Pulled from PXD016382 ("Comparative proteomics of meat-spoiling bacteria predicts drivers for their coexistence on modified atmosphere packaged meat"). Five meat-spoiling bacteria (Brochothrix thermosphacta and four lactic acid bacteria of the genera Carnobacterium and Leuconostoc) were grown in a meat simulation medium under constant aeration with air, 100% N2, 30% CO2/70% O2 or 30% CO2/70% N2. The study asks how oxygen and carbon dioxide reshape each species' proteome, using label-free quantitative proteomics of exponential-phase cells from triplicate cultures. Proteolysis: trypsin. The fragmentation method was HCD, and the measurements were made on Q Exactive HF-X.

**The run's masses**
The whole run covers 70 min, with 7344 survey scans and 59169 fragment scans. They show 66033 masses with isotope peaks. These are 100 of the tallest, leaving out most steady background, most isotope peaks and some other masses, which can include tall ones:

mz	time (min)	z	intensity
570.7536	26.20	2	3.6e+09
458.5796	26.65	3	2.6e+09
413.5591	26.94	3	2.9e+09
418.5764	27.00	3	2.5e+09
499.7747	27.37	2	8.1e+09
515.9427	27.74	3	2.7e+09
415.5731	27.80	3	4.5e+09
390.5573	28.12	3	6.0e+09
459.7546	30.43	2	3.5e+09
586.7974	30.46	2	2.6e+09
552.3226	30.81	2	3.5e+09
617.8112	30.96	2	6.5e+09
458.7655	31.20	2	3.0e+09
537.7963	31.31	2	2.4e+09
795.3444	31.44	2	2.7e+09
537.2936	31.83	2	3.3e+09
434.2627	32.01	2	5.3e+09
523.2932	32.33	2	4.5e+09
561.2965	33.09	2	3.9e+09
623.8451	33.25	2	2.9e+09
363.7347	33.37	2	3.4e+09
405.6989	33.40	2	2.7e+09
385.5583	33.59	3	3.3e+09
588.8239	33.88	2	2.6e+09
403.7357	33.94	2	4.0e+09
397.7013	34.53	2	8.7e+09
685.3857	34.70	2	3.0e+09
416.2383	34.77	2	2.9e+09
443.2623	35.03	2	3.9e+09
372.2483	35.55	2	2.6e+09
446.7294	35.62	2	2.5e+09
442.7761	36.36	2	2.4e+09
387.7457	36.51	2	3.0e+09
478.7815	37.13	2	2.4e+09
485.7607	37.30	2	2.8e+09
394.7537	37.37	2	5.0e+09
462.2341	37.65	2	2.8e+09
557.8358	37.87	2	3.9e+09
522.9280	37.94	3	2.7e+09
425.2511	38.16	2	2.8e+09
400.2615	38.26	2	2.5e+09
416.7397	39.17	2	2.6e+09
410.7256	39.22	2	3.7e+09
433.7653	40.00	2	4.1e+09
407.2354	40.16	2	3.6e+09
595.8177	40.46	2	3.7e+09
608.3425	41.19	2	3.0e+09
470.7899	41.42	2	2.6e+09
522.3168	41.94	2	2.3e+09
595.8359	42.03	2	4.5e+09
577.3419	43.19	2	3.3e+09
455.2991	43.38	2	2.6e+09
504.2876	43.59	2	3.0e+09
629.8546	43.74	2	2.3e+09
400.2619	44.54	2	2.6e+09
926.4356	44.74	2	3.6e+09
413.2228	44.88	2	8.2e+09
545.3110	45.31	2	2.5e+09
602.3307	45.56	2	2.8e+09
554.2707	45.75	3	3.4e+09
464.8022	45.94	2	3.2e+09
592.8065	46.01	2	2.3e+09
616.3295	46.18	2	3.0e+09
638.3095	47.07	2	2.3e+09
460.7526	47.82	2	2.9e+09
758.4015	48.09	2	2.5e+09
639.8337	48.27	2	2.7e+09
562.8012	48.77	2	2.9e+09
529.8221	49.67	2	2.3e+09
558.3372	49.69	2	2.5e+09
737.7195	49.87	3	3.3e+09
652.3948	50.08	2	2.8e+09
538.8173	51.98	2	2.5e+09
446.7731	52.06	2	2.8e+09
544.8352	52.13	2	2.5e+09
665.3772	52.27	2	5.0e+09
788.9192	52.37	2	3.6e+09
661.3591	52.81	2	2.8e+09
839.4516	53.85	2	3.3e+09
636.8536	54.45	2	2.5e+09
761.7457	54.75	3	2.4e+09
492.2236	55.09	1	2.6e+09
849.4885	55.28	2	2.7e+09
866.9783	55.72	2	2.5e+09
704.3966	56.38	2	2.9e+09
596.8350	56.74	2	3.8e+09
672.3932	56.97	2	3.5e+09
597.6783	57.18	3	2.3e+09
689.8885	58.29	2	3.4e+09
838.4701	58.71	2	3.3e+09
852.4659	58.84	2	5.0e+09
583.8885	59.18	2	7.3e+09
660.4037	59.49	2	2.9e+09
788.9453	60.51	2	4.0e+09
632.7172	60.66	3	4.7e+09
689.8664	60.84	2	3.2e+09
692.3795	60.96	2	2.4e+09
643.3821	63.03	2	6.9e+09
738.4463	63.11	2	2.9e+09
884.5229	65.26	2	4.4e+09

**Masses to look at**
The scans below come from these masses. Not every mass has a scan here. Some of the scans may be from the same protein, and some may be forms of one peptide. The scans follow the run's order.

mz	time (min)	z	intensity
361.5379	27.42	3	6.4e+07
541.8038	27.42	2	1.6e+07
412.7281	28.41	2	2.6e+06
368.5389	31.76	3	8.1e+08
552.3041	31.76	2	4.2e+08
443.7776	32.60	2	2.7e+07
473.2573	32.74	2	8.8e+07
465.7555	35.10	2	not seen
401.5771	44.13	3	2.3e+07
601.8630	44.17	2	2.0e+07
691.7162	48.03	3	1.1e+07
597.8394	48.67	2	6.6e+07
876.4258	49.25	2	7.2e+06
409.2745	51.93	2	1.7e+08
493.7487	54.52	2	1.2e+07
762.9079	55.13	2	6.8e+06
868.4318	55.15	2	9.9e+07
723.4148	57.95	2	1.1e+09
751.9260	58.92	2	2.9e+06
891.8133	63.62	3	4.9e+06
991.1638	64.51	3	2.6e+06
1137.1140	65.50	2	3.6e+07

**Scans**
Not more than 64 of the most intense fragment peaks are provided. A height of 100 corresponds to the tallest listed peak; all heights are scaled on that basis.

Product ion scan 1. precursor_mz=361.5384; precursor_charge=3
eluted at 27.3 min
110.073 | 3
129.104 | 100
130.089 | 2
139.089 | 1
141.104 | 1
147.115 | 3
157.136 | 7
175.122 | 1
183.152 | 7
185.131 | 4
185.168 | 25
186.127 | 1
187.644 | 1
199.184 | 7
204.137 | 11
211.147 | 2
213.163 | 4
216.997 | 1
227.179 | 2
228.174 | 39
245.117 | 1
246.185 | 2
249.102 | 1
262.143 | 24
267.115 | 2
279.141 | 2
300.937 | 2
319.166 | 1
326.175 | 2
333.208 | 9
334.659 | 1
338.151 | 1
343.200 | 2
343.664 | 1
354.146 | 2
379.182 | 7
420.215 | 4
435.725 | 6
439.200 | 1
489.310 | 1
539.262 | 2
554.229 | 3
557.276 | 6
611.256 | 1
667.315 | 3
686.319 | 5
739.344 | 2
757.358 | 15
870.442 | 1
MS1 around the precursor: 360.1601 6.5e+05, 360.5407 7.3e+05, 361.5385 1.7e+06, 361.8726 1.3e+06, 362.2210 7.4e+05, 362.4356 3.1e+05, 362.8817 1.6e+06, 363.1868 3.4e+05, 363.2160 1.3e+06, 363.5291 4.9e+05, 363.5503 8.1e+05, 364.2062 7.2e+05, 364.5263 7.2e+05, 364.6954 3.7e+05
Candidate sequences:
  VIIAEHTDGK (very strong)
Protein: Cell division protein FtsA (ftsA, A0A1D2LTL3)
Peak assignments: 147.115 [y1 +K]; 204.137 [y2 +G]; 319.166 [y3 +D]; 420.215 [y4 +T]; 557.276 [y5 +H]; 279.141 [y5++]; 686.319 [y6 +E]; 343.664 [y6++]; 757.358 [y7 +A]; 379.182 [y7++]; 870.442 [y8 +I]; 435.725 [y8++]; 213.163 [b2 +VI]; 129.104 [y1-H2O]; 130.089 [y1-NH3]; 186.127 [y2-H2O]; 539.262 [y5-H2O]; 334.659 [y6-H2O++]; 739.344 [y7-H2O]; 185.168 [a2]; 338.151 [AEH internal]; 354.146 [HTD internal]; 439.200 [AEHT internal]; 110.073 [immonium H]

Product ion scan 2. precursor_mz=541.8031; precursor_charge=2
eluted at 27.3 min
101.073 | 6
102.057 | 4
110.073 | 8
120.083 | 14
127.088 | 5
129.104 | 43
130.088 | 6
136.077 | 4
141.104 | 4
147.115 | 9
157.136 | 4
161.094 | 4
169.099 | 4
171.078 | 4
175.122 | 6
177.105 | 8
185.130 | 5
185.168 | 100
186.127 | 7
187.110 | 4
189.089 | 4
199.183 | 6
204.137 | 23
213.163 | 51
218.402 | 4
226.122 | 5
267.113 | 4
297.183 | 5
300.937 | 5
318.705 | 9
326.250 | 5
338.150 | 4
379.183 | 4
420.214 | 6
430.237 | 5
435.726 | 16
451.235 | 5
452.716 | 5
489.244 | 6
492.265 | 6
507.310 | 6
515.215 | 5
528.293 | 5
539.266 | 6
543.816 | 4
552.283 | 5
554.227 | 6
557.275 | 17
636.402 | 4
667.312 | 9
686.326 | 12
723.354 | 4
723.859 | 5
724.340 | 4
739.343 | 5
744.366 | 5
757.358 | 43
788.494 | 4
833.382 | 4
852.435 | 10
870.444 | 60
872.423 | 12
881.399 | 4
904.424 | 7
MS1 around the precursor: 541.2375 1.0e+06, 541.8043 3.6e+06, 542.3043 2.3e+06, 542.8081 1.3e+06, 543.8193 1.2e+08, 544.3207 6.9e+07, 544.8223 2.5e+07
Same neutral mass as scan 1, in a different charge state and at about the same time. Recurring here: scan 1's y2, y4, y5, y6, y7, y7++, y8 and y8++.
Candidate sequences:
  VIIAEHTDGK (very strong)
Protein: Cell division protein FtsA (ftsA, A0A1D2LTL3)
Peak assignments: 147.115 [y1 +K]; 204.137 [y2 +G]; 420.214 [y4 +TD]; 557.275 [y5 +H]; 686.326 [y6 +E]; 757.358 [y7 +A]; 379.183 [y7++]; 870.444 [y8 +I]; 435.726 [y8++]; 492.265 [y9++ +I]; 213.163 [b2 +VI]; 326.250 [b3 +I]; 129.104 [y1-H2O]; 130.088 [y1-NH3]; 186.127 [y2-H2O]; 187.110 [y2-NH3]; 539.266 [y5-H2O]; 739.343 [y7-H2O]; 852.435 [y8-H2O]; 185.168 [a2]; 157.136 [IA-CO internal]; 185.130 [IA internal]; 267.113 [EH internal]; 338.150 [AEH internal]; 451.235 [IAEH internal]; 102.057 [immonium E]; 110.073 [immonium H]

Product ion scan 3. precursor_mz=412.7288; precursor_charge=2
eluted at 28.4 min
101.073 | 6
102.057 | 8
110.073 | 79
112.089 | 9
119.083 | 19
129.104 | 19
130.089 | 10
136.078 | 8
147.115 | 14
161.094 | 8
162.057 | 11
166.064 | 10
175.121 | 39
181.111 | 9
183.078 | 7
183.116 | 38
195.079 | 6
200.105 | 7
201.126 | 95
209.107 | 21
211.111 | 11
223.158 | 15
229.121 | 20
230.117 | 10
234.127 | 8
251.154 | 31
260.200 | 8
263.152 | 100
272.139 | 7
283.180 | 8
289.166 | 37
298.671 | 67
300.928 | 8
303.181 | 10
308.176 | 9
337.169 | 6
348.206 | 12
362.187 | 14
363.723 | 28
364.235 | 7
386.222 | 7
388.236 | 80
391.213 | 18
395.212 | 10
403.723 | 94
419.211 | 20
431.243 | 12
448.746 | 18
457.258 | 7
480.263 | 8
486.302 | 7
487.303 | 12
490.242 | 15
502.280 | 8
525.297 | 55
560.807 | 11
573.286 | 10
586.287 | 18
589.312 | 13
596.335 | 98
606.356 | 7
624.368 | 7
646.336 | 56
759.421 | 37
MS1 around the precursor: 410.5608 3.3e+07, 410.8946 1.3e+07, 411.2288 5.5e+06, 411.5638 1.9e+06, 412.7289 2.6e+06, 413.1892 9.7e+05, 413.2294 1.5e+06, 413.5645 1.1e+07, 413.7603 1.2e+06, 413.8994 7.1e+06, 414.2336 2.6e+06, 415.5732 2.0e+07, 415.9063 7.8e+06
Candidate sequences:
  EVAHVNR (very strong)
Protein: GMP synthase [glutamine-hydrolyzing] (guaA, A0A1D2LS55)
Peak assignments: 175.121 [y1 +R]; 289.166 [y2 +N]; 388.236 [y3 +V]; 525.297 [y4 +H]; 263.152 [y4++]; 596.335 [y5 +A]; 298.671 [y5++]; 348.206 [y6++ +V]; 229.121 [b2 +EV]; 272.139 [y2-NH3]; 211.111 [b2-H2O]; 419.211 [b4-H2O]; 102.057 [a1]; 201.126 [a2]; 403.723 [precursor-H2O++]; 181.111 [AH-CO internal]; 209.107 [AH internal]; 308.176 [VAH internal]; 110.073 [immonium H]; 112.089 [immonium R-NH3]

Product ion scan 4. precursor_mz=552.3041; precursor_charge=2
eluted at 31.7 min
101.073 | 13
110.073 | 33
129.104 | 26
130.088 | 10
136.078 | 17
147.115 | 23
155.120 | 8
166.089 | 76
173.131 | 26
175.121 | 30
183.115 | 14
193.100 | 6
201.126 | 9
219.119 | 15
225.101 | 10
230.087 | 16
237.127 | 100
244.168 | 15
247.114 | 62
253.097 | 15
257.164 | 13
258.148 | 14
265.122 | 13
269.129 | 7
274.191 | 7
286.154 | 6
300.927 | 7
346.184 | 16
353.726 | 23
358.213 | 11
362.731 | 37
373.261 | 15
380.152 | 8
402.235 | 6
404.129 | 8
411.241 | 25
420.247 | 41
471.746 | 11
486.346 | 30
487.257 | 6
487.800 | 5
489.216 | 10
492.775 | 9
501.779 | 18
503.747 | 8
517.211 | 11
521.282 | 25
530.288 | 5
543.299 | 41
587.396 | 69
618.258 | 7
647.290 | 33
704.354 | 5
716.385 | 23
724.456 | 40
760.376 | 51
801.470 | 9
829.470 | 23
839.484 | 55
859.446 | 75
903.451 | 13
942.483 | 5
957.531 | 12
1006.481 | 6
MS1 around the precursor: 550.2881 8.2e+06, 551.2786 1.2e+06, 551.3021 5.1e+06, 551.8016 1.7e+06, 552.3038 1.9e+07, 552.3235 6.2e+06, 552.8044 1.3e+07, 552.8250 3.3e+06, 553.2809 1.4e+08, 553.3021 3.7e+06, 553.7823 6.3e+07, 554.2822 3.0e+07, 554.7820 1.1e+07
Candidate sequences:
  TYDHTIVVR (very strong)
Protein: GMP synthase [glutamine-hydrolyzing] (guaA, A0A1D2LS55)
Peak assignments: 175.121 [y1 +R]; 274.191 [y2 +V]; 373.261 [y3 +V]; 486.346 [y4 +I]; 587.396 [y5 +T]; 724.456 [y6 +H]; 362.731 [y6++]; 839.484 [y7 +D]; 420.247 [y7++]; 501.779 [y8++ +Y]; 265.122 [b2 +TY]; 380.152 [b3 +D]; 517.211 [b4 +H]; 618.258 [b5 +T]; 257.164 [y2-NH3]; 353.726 [y6-H2O++]; 411.241 [y7-H2O++]; 492.775 [y8-H2O++]; 247.114 [b2-H2O]; 237.127 [a2]; 489.216 [a4]; 543.299 [precursor-H2O++]; 225.101 [DH-CO internal]; 253.097 [DH internal]; 110.073 [immonium H]; 136.078 [immonium Y]

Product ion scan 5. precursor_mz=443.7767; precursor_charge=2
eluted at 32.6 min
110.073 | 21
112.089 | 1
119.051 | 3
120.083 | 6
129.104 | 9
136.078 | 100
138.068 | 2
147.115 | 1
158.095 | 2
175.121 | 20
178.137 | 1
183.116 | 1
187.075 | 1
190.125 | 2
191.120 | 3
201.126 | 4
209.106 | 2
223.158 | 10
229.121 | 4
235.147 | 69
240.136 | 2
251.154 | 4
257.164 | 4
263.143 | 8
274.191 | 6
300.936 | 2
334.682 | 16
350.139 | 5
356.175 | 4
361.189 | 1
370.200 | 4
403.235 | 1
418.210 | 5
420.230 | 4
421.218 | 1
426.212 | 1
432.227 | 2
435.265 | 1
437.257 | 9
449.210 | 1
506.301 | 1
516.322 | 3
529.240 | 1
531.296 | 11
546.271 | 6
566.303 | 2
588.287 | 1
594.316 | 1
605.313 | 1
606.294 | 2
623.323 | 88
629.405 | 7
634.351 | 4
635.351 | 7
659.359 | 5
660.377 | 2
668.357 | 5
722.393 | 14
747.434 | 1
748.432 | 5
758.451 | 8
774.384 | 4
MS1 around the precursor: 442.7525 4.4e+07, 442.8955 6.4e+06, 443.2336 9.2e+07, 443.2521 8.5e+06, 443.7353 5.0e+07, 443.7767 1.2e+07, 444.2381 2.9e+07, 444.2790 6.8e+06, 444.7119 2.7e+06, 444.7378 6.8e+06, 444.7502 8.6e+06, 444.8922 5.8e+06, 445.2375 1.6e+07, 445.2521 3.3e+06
Candidate sequences:
  KELIEVR (strong)
Protein: Quaternary amine transport ATP-binding protein (opuAA, A0A1D2KA31)
Peak assignments: 175.121 [y1 +R]; 274.191 [y2 +V]; 403.235 [y3 +E]; 516.322 [y4 +I]; 629.405 [y5 +L]; 758.451 [y6 +E]; 158.095 [y1-NH3]; 257.164 [y2-NH3]; 240.136 [b2-H2O]; 435.265 [precursor-NH3++]; 112.089 [immonium R-NH3]
Another precursor seems to contribute: YVGEYVR, 2+, precursor 443.23. Ions: 263.143 [b2]; 437.257 [y3]; 449.210 [b4]; 566.303 [y4]; 623.323 [y5]; 722.393 [y6]

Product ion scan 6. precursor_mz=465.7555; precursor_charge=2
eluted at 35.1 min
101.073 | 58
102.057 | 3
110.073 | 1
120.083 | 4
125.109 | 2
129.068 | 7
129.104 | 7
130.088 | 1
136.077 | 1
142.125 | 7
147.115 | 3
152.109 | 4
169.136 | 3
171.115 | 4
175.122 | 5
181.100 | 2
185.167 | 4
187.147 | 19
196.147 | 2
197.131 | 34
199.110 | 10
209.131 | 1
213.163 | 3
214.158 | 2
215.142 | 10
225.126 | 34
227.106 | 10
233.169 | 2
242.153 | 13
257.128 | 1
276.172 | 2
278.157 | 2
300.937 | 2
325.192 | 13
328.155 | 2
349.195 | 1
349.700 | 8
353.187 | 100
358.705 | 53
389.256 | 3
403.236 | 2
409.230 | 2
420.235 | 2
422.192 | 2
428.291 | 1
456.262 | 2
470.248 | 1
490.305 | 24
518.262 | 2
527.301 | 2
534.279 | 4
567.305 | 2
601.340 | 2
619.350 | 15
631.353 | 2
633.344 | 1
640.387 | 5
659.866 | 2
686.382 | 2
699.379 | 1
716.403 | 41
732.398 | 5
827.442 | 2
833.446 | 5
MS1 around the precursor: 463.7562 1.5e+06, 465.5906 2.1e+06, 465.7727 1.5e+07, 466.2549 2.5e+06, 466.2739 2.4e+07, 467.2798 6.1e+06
Candidate sequences:
  PTTIDIDR (strong)
Protein: Quaternary amine transport ATP-binding protein (opuAA, A0A1D2KA31)
Peak assignments: 175.122 [y1 +R]; 403.236 [y3 +ID]; 518.262 [y4 +D]; 631.353 [y5 +I]; 732.398 [y6 +T]; 833.446 [y7 +T]; 199.110 [b2 +PT]; 181.100 [b2-H2O]; 171.115 [a2]

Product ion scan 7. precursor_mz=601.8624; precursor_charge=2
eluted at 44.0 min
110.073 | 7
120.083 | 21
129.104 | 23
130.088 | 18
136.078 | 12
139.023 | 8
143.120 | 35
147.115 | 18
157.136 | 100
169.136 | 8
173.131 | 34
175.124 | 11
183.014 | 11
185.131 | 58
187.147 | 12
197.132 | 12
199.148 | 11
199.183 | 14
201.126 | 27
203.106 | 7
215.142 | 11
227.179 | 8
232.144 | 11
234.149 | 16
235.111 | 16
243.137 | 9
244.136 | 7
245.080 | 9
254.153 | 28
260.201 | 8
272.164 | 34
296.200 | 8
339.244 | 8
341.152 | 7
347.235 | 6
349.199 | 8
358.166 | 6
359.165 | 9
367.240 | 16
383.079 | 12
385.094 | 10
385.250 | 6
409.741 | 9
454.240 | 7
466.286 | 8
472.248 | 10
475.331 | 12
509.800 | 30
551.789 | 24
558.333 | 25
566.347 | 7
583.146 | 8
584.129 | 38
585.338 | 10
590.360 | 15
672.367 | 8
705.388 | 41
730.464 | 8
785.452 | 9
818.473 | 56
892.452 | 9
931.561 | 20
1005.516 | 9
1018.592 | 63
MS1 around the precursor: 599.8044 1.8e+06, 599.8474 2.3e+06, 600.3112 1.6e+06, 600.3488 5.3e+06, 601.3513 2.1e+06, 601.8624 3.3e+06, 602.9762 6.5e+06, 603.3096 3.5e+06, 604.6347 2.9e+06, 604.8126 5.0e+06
Candidate sequences:
  ALSLLDDKLSK (very strong)
Protein: Quaternary amine transport ATP-binding protein (opuAA, A0A1D2KA31)
Peak assignments: 147.115 [y1 +K]; 234.149 [y2 +S]; 347.235 [y3 +L]; 475.331 [y4 +K]; 590.360 [y5 +D]; 705.388 [y6 +D]; 818.473 [y7 +L]; 409.741 [y7++]; 931.561 [y8 +L]; 466.286 [y8++]; 1018.592 [y9 +S]; 509.800 [y9++]; 566.347 [y10++ +L]; 185.131 [b2 +AL]; 272.164 [b3 +S]; 385.250 [b4 +L]; 129.104 [y1-H2O]; 130.088 [y1-NH3]; 254.153 [b3-H2O]; 367.240 [b4-H2O]; 157.136 [a2]; 173.131 [LS-CO internal]; 199.183 [LL-CO internal]; 201.126 [LS internal]; 227.179 [LL internal]; 472.248 [LDDK internal]

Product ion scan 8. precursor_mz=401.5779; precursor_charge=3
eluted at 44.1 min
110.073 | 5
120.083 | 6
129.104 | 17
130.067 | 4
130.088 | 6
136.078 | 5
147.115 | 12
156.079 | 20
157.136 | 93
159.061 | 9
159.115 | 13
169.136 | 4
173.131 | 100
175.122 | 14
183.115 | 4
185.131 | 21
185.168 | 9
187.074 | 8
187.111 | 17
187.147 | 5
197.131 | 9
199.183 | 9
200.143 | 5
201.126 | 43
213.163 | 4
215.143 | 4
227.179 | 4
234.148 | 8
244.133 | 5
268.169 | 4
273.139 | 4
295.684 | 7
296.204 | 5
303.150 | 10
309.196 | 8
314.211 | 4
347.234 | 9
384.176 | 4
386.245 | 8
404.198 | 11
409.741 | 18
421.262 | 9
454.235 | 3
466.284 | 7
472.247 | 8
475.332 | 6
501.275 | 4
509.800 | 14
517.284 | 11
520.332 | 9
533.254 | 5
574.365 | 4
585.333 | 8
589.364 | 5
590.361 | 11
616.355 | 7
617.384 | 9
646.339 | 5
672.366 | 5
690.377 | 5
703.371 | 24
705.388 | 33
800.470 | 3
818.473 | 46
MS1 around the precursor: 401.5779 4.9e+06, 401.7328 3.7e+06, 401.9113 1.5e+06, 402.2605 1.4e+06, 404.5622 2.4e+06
Same neutral mass as scan 7, in a different charge state and at about the same time. The peaks in common include that scan's y3, y4, y5, y6, y7, y7++, y8++ and y9++.
Candidate sequences:
  ALSLLDDKLSK (very strong)
Protein: Quaternary amine transport ATP-binding protein (opuAA, A0A1D2KA31)
Peak assignments: 147.115 [y1 +K]; 234.148 [y2 +S]; 347.234 [y3 +L]; 475.332 [y4 +K]; 590.361 [y5 +D]; 295.684 [y5++]; 705.388 [y6 +D]; 818.473 [y7 +L]; 409.741 [y7++]; 466.284 [y8++ +L]; 509.800 [y9++ +S]; 185.131 [b2 +AL]; 129.104 [y1-H2O]; 130.088 [y1-NH3]; 800.470 [y7-H2O]; 157.136 [a2]; 296.204 [LSL-H2O internal]; 314.211 [LSL internal]; 472.247 [LDDK internal]

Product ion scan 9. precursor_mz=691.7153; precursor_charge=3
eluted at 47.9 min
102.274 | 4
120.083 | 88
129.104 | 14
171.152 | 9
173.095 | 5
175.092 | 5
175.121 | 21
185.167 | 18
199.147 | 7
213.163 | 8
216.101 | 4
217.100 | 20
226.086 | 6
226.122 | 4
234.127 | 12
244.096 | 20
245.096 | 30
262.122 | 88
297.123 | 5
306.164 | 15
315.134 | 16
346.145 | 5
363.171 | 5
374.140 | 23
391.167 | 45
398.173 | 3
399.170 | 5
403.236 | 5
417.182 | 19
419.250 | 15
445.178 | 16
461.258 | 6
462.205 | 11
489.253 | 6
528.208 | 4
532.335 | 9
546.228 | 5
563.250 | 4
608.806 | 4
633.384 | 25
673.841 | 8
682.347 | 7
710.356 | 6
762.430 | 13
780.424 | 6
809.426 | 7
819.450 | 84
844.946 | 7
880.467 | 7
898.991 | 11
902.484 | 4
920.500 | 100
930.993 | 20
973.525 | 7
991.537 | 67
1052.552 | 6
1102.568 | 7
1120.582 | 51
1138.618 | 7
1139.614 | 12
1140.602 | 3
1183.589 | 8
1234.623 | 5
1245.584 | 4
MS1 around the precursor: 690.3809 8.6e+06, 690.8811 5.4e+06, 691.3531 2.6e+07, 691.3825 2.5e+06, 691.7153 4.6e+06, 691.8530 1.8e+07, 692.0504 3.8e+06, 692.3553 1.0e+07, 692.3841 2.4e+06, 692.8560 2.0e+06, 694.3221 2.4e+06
Candidate sequences:
  VLTAENVM[Oxidation]IRPTTIDIDR (strong)
Protein: Quaternary amine transport ATP-binding protein (opuAA, A0A1D2KA31)
Peak assignments: 175.121 [y1 +R]; 403.236 [y3 +ID]; 780.424 [y13++]; 844.946 [y14++ +E]; 880.467 [y15++ +A]; 930.993 [y16++ +T]; 213.163 [b2 +VL]; 898.991 [y16-CH4SO++]; 185.167 [a2]
Another precursor seems to contribute: FNEATGETLLMR, 2+, precursor 691.35. Ions: 262.122 [b2]; 306.164 [y2]; 391.167 [b3]; 419.250 [y3]; 462.205 [b4]; 532.335 [y4]; 563.250 [b5]; 633.384 [y5]; 762.430 [y6]; 819.450 [y7]; 920.500 [y8]; 991.537 [y9]; 1120.582 [y10]; 1234.623 [y11]

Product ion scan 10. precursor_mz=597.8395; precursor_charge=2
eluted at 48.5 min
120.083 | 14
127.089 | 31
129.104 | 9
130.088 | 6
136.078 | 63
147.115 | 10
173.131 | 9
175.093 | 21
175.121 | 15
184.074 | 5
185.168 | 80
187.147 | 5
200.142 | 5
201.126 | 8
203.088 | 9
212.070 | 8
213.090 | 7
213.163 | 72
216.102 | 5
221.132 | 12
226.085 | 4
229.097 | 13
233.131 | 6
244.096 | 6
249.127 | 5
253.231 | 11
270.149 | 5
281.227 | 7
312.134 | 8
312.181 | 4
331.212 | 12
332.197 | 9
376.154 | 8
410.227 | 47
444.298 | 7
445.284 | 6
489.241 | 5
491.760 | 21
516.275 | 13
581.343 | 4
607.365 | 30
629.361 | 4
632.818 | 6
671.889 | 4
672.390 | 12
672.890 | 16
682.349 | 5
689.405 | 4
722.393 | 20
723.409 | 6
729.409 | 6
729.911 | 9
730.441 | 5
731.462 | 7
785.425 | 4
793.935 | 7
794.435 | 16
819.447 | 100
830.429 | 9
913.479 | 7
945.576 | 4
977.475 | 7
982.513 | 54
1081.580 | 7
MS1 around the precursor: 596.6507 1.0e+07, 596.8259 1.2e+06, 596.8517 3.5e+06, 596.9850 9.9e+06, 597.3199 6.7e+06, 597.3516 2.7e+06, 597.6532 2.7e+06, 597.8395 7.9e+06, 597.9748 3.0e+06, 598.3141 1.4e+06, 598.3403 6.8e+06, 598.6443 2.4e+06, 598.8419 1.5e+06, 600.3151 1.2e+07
Candidate sequences:
  IVYPDYIGVR (very strong)
Protein: Cell division protein FtsA (ftsA, A0A1D2LTL3)
Peak assignments: 175.121 [y1 +R]; 331.212 [y3 +GV]; 444.298 [y4 +I]; 607.365 [y5 +Y]; 722.393 [y6 +D]; 819.447 [y7 +P]; 410.227 [y7++]; 982.513 [y8 +Y]; 491.760 [y8++]; 1081.580 [y9 +V]; 213.163 [b2 +IV]; 185.168 [a2]; 213.090 [PD internal]; 376.154 [YPD internal]; 489.241 [PDYI internal]; 136.078 [immonium Y]

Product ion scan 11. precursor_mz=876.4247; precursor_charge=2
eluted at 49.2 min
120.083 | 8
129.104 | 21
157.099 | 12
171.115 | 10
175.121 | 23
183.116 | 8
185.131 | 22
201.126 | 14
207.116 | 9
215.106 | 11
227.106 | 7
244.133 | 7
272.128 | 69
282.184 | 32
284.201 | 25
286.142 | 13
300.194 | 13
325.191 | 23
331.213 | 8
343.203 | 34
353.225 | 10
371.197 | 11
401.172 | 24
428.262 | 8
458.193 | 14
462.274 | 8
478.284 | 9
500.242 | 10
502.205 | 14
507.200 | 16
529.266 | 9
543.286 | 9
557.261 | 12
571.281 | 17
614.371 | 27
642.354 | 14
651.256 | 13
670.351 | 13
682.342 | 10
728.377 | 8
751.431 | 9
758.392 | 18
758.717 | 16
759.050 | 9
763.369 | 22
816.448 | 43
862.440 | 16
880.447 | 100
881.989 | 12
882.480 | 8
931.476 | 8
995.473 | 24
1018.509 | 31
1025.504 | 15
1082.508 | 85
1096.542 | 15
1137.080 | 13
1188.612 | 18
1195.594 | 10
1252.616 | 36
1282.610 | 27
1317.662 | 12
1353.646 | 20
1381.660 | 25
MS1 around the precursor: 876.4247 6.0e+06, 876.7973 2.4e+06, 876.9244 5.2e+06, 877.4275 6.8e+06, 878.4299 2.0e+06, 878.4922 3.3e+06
Candidate sequences:
  VDGVEGISDPTGM[Oxidation]FGVR (strong)
Protein: Cell division protein FtsA (ftsA, A0A1D2LTL3)
Peak assignments: 175.121 [y1 +R]; 331.213 [y3 +GV]; 478.284 [y4 +F]; 682.342 [y6 +GM[Oxidation]]; 880.447 [y8 +PT]; 995.473 [y9 +D]; 1082.508 [y10 +S]; 1195.594 [y11 +I]; 1252.616 [y12 +G]; 1381.660 [y13 +E]; 215.106 [b2 +VD]; 272.128 [b3 +G]; 371.197 [b4 +V]; 500.242 [b5 +E]; 557.261 [b6 +G]; 670.351 [b7 +I]; 816.448 [y8-CH4SO]; 862.440 [y8-H2O]; 931.476 [y9-CH4SO]; 1018.509 [y10-CH4SO]; 1188.612 [y12-CH4SO]; 1317.662 [y13-CH4SO]; 244.133 [a3]; 343.203 [a4]; 529.266 [a6]; 642.354 [a7]; 129.104 [GV-CO internal]; 157.099 [GV internal]; 171.115 [GI internal]; 286.142 [GVE internal]; 401.172 [DGVE internal]; 120.083 [immonium F]
Another precursor seems to contribute: VTVVAGEAYVGEDSSIR, 2+, precursor 876.46. Ions: 201.126 [b2]; 300.194 [b3]; 462.274 [y4]; 763.369 [y7]; 1025.504 [y9]; 1096.542 [y10]; 1282.610 [y12]; 1353.646 [y13]

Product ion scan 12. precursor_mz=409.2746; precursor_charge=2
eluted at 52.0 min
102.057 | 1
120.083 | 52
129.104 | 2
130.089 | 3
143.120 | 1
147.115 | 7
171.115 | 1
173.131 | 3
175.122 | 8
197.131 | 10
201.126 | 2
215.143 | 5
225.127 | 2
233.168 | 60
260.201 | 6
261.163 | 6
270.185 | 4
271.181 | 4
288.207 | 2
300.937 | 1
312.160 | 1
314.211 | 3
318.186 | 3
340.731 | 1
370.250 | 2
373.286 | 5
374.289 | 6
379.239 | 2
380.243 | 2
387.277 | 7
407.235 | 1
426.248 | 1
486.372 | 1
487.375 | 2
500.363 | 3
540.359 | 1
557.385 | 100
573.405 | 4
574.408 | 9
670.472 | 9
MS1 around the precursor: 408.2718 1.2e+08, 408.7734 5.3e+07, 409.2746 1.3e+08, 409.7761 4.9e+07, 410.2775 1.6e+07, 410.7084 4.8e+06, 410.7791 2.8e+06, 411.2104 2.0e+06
Candidate sequences:
  FIGIVIR (very strong)
Protein: Quaternary amine transport ATP-binding protein (opuAA, A0A1D2KA31)
Peak assignments: 175.122 [y1 +R]; 288.207 [y2 +I]; 387.277 [y3 +V]; 500.363 [y4 +I]; 557.385 [y5 +G]; 670.472 [y6 +I]; 261.163 [b2 +FI]; 318.186 [b3 +G]; 271.181 [y2-NH3]; 370.250 [y3-NH3]; 540.359 [y5-NH3]; 233.168 [a2]; 143.120 [IG-CO internal]; 171.115 [IG internal]; 270.185 [GIV internal]; 120.083 [immonium F]

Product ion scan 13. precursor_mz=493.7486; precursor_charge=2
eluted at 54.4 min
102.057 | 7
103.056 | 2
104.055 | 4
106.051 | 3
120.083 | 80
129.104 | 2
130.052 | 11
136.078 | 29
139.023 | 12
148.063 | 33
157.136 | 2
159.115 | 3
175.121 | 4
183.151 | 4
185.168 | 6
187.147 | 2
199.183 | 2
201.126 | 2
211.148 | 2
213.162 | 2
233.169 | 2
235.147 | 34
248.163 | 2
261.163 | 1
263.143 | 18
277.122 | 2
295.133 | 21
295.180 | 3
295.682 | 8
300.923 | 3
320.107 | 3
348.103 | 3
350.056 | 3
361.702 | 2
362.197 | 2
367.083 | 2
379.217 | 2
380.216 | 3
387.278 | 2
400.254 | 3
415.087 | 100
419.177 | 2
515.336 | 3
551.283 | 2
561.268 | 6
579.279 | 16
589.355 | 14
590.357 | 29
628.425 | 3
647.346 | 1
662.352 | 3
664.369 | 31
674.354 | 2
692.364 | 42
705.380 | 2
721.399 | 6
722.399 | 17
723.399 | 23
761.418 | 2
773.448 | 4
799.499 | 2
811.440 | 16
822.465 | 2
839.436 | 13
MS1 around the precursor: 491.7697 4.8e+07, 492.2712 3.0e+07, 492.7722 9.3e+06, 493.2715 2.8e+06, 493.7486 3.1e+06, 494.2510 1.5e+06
Candidate sequences:
  RMFGSLFE (strong)
Protein: Cell division protein FtsA (ftsA, A0A1D2LTL3)
Peak assignments: 148.063 [y1 +E]; 295.133 [y2 +F]; 579.279 [b5]; 692.364 [b6 +L]; 839.436 [b7 +F]; 130.052 [y1-H2O]; 277.122 [y2-H2O]; 561.268 [b5-H2O]; 674.354 [b6-H2O]; 551.283 [a5]; 664.369 [a6]; 811.440 [a7]; 102.057 [immonium E]; 104.055 [immonium M]; 120.083 [immonium F]

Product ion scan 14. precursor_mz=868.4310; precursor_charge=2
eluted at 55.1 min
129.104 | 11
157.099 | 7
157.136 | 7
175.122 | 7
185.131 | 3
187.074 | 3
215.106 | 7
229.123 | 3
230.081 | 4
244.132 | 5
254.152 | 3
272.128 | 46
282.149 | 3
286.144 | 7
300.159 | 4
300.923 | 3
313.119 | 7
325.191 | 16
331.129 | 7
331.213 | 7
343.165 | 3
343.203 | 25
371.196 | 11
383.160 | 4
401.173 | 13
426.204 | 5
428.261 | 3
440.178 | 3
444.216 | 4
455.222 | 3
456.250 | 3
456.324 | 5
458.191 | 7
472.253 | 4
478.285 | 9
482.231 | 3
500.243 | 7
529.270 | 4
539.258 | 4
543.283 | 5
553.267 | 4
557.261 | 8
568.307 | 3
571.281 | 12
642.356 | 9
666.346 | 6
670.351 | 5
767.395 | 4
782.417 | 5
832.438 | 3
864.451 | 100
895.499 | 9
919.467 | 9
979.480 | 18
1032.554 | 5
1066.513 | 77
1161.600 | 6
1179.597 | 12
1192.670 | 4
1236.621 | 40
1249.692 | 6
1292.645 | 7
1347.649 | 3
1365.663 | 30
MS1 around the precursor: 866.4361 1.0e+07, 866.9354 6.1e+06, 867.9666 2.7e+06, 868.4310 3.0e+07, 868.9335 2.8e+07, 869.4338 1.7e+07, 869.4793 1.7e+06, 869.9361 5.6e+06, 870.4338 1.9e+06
Relative to scan 11, the neutral mass is about 15.99 Da lighter. The peaks in common include scan 11's b3, b4, b5, b6, b7, y1, y3 and y4. Shifted by that mass: scan 11's y6 to 666.346, y8 to 864.451, y9 to 979.480, y10 to 1066.513, y11 to 1179.597.
Candidate sequences:
  VDGVEGISDPTGMFGVR (very strong)
Protein: Cell division protein FtsA (ftsA, A0A1D2LTL3)
Peak assignments: 175.122 [y1 +R]; 331.213 [y3 +GV]; 478.285 [y4 +F]; 666.346 [y6 +GM]; 767.395 [y7 +T]; 864.451 [y8 +P]; 979.480 [y9 +D]; 1066.513 [y10 +S]; 1179.597 [y11 +I]; 1236.621 [y12 +G]; 1365.663 [y13 +E]; 215.106 [b2 +VD]; 272.128 [b3 +G]; 371.196 [b4 +V]; 500.243 [b5 +E]; 557.261 [b6 +G]; 670.351 [b7 +I]; 1161.600 [y11-H2O]; 1347.649 [y13-H2O]; 482.231 [b5-H2O]; 539.258 [b6-H2O]; 244.132 [a3]; 343.203 [a4]; 529.270 [a6]; 642.356 [a7]; 129.104 [GV-CO internal]; 157.099 [GV internal]; 187.074 [EG internal]; 229.123 [VE internal]; 282.149 [EGI-H2O internal]; 286.144 [GVE internal]; 300.159 [EGI internal]; 343.165 [GVEG internal]; 401.173 [DGVE internal]
Another precursor seems to contribute: DNTLMELSEC[Carbamidomethyl]SPIVK, 2+, precursor 868.42. Ions: 230.081 [b2]; 331.129 [b3]; 444.216 [b4]; 456.324 [y4]; 832.438 [y7]; 919.467 [y8]; 1032.554 [y9]; 1292.645 [y11]

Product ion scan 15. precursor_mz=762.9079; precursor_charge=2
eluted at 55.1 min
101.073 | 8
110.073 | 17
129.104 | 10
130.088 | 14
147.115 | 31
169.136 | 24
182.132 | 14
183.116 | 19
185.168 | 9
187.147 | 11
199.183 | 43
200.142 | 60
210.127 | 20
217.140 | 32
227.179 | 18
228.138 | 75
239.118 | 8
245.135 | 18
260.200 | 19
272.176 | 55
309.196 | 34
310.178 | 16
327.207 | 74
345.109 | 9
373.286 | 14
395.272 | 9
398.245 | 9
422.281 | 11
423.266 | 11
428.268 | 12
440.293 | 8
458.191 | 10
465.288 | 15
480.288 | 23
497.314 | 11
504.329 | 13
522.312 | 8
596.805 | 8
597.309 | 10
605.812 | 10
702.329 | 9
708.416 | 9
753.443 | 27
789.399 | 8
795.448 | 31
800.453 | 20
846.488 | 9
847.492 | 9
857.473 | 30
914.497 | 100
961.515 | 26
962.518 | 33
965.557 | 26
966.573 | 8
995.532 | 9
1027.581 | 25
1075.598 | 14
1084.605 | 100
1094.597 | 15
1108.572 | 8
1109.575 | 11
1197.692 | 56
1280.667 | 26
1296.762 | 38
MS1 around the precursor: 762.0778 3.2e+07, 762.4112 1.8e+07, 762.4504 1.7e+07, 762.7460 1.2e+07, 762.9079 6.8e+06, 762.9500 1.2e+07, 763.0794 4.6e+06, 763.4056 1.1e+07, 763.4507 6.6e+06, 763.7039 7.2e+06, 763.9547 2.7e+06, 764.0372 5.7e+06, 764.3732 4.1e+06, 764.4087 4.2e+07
Candidate sequences:
  LMGEEGLSSVFVTR (strong)
Protein: Quaternary amine transport ATP-binding protein (opuAA, A0A1D2KA31)
Peak assignments: 522.312 [y4]; 708.416 [y6 +SV]; 795.448 [y7 +S]; 965.557 [y9 +GL]; 1094.597 [y10 +E]; 1280.667 [y12 +GE]; 245.135 [b2 +LM]; 217.140 [a2]
Another precursor seems to contribute: IITHPNFNGNTLDNDIMLIK, 3+, precursor 761.74. Ions: 147.115 [y1]; 227.179 [b2]; 260.200 [y2]; 373.286 [y3]; 465.288 [b4]; 504.329 [y4]; 846.488 [y7]; 961.515 [y8]; 1108.572 [b10]

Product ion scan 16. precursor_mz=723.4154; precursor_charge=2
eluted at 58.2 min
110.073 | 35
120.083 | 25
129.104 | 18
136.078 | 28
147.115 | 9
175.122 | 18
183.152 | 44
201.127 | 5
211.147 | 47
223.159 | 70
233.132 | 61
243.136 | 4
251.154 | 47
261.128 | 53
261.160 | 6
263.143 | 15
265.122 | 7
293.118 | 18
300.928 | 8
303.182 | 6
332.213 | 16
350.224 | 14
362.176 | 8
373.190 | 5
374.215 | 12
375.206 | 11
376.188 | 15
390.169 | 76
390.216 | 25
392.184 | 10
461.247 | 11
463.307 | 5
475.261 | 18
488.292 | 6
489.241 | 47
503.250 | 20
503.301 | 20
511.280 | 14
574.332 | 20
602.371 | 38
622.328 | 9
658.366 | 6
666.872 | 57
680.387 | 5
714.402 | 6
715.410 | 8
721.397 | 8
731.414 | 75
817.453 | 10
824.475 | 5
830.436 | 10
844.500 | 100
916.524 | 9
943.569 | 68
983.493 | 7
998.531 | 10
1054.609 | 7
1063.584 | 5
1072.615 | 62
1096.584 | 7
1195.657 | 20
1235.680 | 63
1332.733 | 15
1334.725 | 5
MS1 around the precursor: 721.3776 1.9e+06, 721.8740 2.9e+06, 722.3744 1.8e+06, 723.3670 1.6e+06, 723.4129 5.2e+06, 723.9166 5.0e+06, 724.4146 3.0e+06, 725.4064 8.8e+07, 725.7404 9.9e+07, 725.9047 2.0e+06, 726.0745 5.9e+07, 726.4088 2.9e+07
Candidate sequences:
  IPYEVLEVISQR (very strong)
Protein: GMP synthase [glutamine-hydrolyzing] (guaA, A0A1D2LS55)
Peak assignments: 175.122 [y1 +R]; 303.182 [y2 +Q]; 390.216 [y3 +S]; 503.301 [y4 +I]; 602.371 [y5 +V]; 731.414 [y6 +E]; 844.500 [y7 +L]; 943.569 [y8 +V]; 1072.615 [y9 +E]; 1235.680 [y10 +Y]; 1332.733 [y11 +P]; 666.872 [y11++]; 211.147 [b2 +IP]; 374.215 [b3 +Y]; 715.410 [b6 +EVL]; 373.190 [y3-NH3]; 1054.609 [y9-H2O]; 183.152 [a2]; 714.402 [precursor-H2O++]; 201.127 [IS internal]; 233.132 [PY-CO internal]; 243.136 [LE internal]; 261.128 [PY internal]; 265.122 [YE-CO internal]; 293.118 [YE internal]; 390.169 [PYE internal]; 392.184 [YEV internal]; 489.241 [PYEV internal]; 136.078 [immonium Y]

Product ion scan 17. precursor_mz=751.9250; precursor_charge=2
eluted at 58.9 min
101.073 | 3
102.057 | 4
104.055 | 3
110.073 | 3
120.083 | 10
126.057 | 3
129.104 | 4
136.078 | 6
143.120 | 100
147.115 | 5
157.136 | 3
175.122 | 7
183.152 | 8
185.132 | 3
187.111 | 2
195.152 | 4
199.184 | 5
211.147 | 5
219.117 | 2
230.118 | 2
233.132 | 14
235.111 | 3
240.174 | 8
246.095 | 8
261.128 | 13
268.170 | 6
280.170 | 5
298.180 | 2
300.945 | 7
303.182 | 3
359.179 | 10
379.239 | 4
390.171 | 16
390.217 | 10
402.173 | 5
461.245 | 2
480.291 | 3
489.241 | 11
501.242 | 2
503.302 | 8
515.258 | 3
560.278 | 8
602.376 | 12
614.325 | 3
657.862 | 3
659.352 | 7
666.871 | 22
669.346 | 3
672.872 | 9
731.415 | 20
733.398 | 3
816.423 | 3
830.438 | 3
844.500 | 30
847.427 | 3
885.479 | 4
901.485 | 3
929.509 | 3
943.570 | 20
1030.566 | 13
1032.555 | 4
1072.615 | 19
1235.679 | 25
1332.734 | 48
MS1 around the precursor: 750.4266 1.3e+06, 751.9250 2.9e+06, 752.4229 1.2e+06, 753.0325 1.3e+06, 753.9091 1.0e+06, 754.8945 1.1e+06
Relative to scan 16, this peptide measures about 57.02 Da heavier. Recurring here: that scan's y5, y6, y7, y8, y9, y10, y11 and y11++. Moved by the same mass: scan 16's b2 to 268.170.
Candidate sequences:
  [Carbamidomethyl]-IPYEVLEVISQR (strong)
Protein: GMP synthase [glutamine-hydrolyzing] (guaA, A0A1D2LS55)
Peak assignments: 175.122 [y1 +R]; 303.182 [y2 +Q]; 390.217 [y3 +S]; 503.302 [y4 +I]; 602.376 [y5 +V]; 731.415 [y6 +E]; 844.500 [y7 +L]; 943.570 [y8 +V]; 1072.615 [y9 +E]; 1235.679 [y10 +Y]; 1332.734 [y11 +P]; 666.871 [y11++]; 268.170 [b2 +[Carbamidomethyl]-IP]; 560.278 [b4 +YE]; 659.352 [b5 +V]; 901.485 [b7 +LE]; 657.862 [y11-H2O++]; 143.120 [a1]; 240.174 [a2]; 233.132 [PY-CO internal]; 261.128 [PY internal]; 390.171 [PYE internal]; 489.241 [PYEV internal]; 101.073 [immonium Q]; 102.057 [immonium E]; 136.078 [immonium Y]

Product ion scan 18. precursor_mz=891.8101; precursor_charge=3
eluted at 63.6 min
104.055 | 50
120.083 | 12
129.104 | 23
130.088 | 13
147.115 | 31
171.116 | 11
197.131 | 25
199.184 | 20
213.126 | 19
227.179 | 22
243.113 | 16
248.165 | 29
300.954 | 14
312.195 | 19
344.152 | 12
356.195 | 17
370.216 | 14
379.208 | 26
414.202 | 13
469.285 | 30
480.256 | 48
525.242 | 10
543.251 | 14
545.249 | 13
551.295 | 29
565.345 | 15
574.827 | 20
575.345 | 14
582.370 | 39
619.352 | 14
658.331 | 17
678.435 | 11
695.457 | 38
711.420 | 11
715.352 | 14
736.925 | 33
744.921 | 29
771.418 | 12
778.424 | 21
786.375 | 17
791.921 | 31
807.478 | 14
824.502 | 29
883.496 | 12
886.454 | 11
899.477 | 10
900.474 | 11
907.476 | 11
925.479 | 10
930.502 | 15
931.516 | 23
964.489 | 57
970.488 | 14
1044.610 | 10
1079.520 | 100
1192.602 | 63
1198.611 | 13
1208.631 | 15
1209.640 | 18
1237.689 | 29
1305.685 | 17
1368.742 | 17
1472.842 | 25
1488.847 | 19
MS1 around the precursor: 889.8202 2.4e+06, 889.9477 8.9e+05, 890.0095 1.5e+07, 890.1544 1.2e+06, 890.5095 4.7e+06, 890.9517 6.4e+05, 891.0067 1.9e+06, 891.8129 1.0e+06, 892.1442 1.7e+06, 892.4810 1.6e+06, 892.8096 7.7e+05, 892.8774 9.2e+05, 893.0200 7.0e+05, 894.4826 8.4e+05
Candidate sequences:
  LLNQLIEPTSGAMLLDGENLATMTK (very strong)
Protein: Quaternary amine transport ATP-binding protein (opuAA, A0A1D2KA31)
Peak assignments: 147.115 [y1 +K]; 248.165 [y2 +T]; 379.208 [y3 +M]; 480.256 [y4 +T]; 551.295 [y5 +A]; 778.424 [y7 +NL]; 907.476 [y8 +E]; 964.489 [y9 +G]; 1079.520 [y10 +D]; 1192.602 [y11 +L]; 1305.685 [y12 +L]; 925.479 [y18++]; 227.179 [b2 +LL]; 469.285 [b4 +NQ]; 582.370 [b5 +L]; 695.457 [b6 +I]; 824.502 [b7 +E]; 1237.689 [b12]; 1368.742 [b13 +M]; 129.104 [y1-H2O]; 130.088 [y1-NH3]; 565.345 [b5-NH3]; 678.435 [b6-NH3]; 807.478 [b7-NH3]; 199.184 [a2]; 243.113 [NQ internal]; 414.202 [GENL internal]; 545.249 [PTSGAM internal]; 104.055 [immonium M]

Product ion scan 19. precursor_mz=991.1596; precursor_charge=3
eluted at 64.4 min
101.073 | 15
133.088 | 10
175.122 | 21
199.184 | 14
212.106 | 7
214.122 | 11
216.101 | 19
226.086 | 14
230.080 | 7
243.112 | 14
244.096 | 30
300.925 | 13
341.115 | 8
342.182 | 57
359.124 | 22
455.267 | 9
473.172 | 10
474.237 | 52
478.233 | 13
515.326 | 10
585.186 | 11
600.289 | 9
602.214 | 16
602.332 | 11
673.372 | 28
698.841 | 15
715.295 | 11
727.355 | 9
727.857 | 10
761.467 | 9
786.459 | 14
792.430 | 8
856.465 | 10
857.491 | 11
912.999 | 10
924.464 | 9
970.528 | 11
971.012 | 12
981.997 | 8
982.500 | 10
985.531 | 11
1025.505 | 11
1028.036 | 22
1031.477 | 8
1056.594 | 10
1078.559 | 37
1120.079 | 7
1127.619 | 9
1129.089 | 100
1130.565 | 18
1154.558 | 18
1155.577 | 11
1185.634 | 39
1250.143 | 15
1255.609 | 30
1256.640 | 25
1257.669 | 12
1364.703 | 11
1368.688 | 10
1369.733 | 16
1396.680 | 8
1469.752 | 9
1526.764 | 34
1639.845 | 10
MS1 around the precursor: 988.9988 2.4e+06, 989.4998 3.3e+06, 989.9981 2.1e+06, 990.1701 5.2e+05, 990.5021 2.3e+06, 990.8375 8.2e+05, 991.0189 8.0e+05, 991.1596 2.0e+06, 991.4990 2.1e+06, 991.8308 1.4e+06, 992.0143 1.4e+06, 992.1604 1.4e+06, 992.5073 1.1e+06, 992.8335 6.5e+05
Candidate sequences:
  NEN[Deamidated]NEITTDDIQDVIEAAQAIAKPSDR (strong)
Protein: Cell division protein FtsA (ftsA, A0A1D2LTL3)
Peak assignments: 175.122 [y1 +R]; 474.237 [y4 +PSD]; 602.332 [y5 +K]; 673.372 [y6 +A]; 786.459 [y7 +I]; 857.491 [y8 +A]; 1056.594 [y10 +AQ]; 1127.619 [y11 +A]; 1369.733 [y13 +IE]; 792.430 [y15++ +DV]; 856.465 [y16++ +Q]; 912.999 [y17++ +I]; 970.528 [y18++ +D]; 1028.036 [y19++ +D]; 1078.559 [y20++ +T]; 1129.089 [y21++ +T]; 1185.634 [y22++ +I]; 1250.143 [y23++ +E]; 1364.703 [y25++ +N[Deamidated]N]; 244.096 [b2 +NE]; 359.124 [b3 +N[Deamidated]]; 473.172 [b4 +N]; 602.214 [b5 +E]; 715.295 [b6 +I]; 1120.079 [y21-H2O++]; 226.086 [b2-H2O]; 341.115 [b3-H2O]; 585.186 [b5-NH3]; 216.101 [a2]; 230.080 [N[Deamidated]N internal]; 342.182 [AAQA internal]; 101.073 [immonium Q]

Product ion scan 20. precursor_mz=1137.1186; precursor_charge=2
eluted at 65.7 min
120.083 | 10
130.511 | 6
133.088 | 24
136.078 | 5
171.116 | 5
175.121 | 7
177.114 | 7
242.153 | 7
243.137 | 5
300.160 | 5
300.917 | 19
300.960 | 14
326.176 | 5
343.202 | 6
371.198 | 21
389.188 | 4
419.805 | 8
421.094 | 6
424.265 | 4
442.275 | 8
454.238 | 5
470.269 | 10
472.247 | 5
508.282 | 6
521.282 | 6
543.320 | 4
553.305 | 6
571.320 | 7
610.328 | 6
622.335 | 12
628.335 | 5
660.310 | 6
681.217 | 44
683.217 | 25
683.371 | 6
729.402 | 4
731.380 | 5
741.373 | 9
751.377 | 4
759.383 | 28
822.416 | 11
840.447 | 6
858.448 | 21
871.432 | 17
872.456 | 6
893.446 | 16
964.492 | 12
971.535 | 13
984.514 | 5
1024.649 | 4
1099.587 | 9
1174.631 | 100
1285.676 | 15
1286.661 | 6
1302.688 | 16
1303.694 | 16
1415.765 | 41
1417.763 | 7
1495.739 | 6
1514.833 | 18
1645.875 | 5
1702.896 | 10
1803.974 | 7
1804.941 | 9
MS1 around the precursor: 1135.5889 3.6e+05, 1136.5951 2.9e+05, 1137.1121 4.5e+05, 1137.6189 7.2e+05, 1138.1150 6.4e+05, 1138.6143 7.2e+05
Candidate sequences:
  AGLEVTGMVLQPLAAAETC[Carbamidomethyl]LTK (very strong)
Protein: Cell division protein FtsA (ftsA, A0A1D2LTL3)
Peak assignments: 521.282 [y4]; 622.335 [y5 +T]; 751.377 [y6 +E]; 822.416 [y7 +A]; 893.446 [y8 +A]; 964.492 [y9 +A]; 1174.631 [y11 +PL]; 1302.688 [y12 +Q]; 1415.765 [y13 +L]; 1514.833 [y14 +V]; 1645.875 [y15 +M]; 1702.896 [y16 +G]; 1803.974 [y17 +T]; 242.153 [b3 +AGL]; 371.198 [b4 +E]; 470.269 [b5 +V]; 571.320 [b6 +T]; 628.335 [b7 +G]; 759.383 [b8 +M]; 858.448 [b9 +V]; 971.535 [b10 +L]; 1099.587 [b11 +Q]; 1285.676 [y12-NH3]; 553.305 [b6-H2O]; 610.328 [b7-H2O]; 741.373 [b8-H2O]; 840.447 [b9-H2O]; 343.202 [a4]; 442.275 [a5]; 543.320 [a6]; 731.380 [a8]; 171.116 [GL internal]; 243.137 [LE internal]; 300.160 [GLE internal]; 389.188 [VTGM internal]; 1303.694 [y12 isotope]

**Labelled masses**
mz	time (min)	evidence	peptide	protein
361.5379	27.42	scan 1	VIIAEHTDGK	ftsA
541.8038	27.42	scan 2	VIIAEHTDGK	ftsA
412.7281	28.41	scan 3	EVAHVNR	guaA
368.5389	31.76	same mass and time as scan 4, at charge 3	TYDHTIVVR	guaA
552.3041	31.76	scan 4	TYDHTIVVR	guaA
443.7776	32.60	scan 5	KELIEVR	opuAA
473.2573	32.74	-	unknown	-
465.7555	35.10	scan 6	PTTIDIDR	opuAA
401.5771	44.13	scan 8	ALSLLDDKLSK	opuAA
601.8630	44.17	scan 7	ALSLLDDKLSK	opuAA
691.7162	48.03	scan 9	VLTAENVM[Oxidation]IRPTTIDIDR	opuAA
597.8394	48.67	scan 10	IVYPDYIGVR	ftsA
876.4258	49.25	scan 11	VDGVEGISDPTGM[Oxidation]FGVR	ftsA
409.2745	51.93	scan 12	FIGIVIR	opuAA
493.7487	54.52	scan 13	RMFGSLFE	ftsA
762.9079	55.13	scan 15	LMGEEGLSSVFVTR	opuAA
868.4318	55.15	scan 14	VDGVEGISDPTGMFGVR	ftsA
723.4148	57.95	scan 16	IPYEVLEVISQR	guaA
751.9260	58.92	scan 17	[Carbamidomethyl]-IPYEVLEVISQR	guaA
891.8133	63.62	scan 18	LLNQLIEPTSGAMLLDGENLATMTK	opuAA
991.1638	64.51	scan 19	NEN[Deamidated]NEITTDDIQDVIEAAQAIAKPSDR	ftsA
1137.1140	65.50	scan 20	AGLEVTGMVLQPLAAAETC[Carbamidomethyl]LTK	ftsA

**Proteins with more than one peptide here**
- Scans 1, 2, 10, 11, 13, 14, 19 and 20: 6 peptides of Cell division protein FtsA (ftsA, A0A1D2LTL3). These scans cover residues 19-28, 97-123, 135-151, 176-197, 348-357 and 412-419 of its 419 residues.
- Scans 3, 4, 16 and 17: 3 peptides of GMP synthase [glutamine-hydrolyzing] (guaA, A0A1D2LS55). These scans cover residues 451-459, 474-485 and 489-495 of its 511 residues.
- Scans 5, 6, 7, 8, 9, 12, 15 and 18: 7 peptides of Quaternary amine transport ATP-binding protein (opuAA, A0A1D2KA31). These scans cover residues 20-30, 72-103, 272-289, 298-311 and 374-380 of its 394 residues.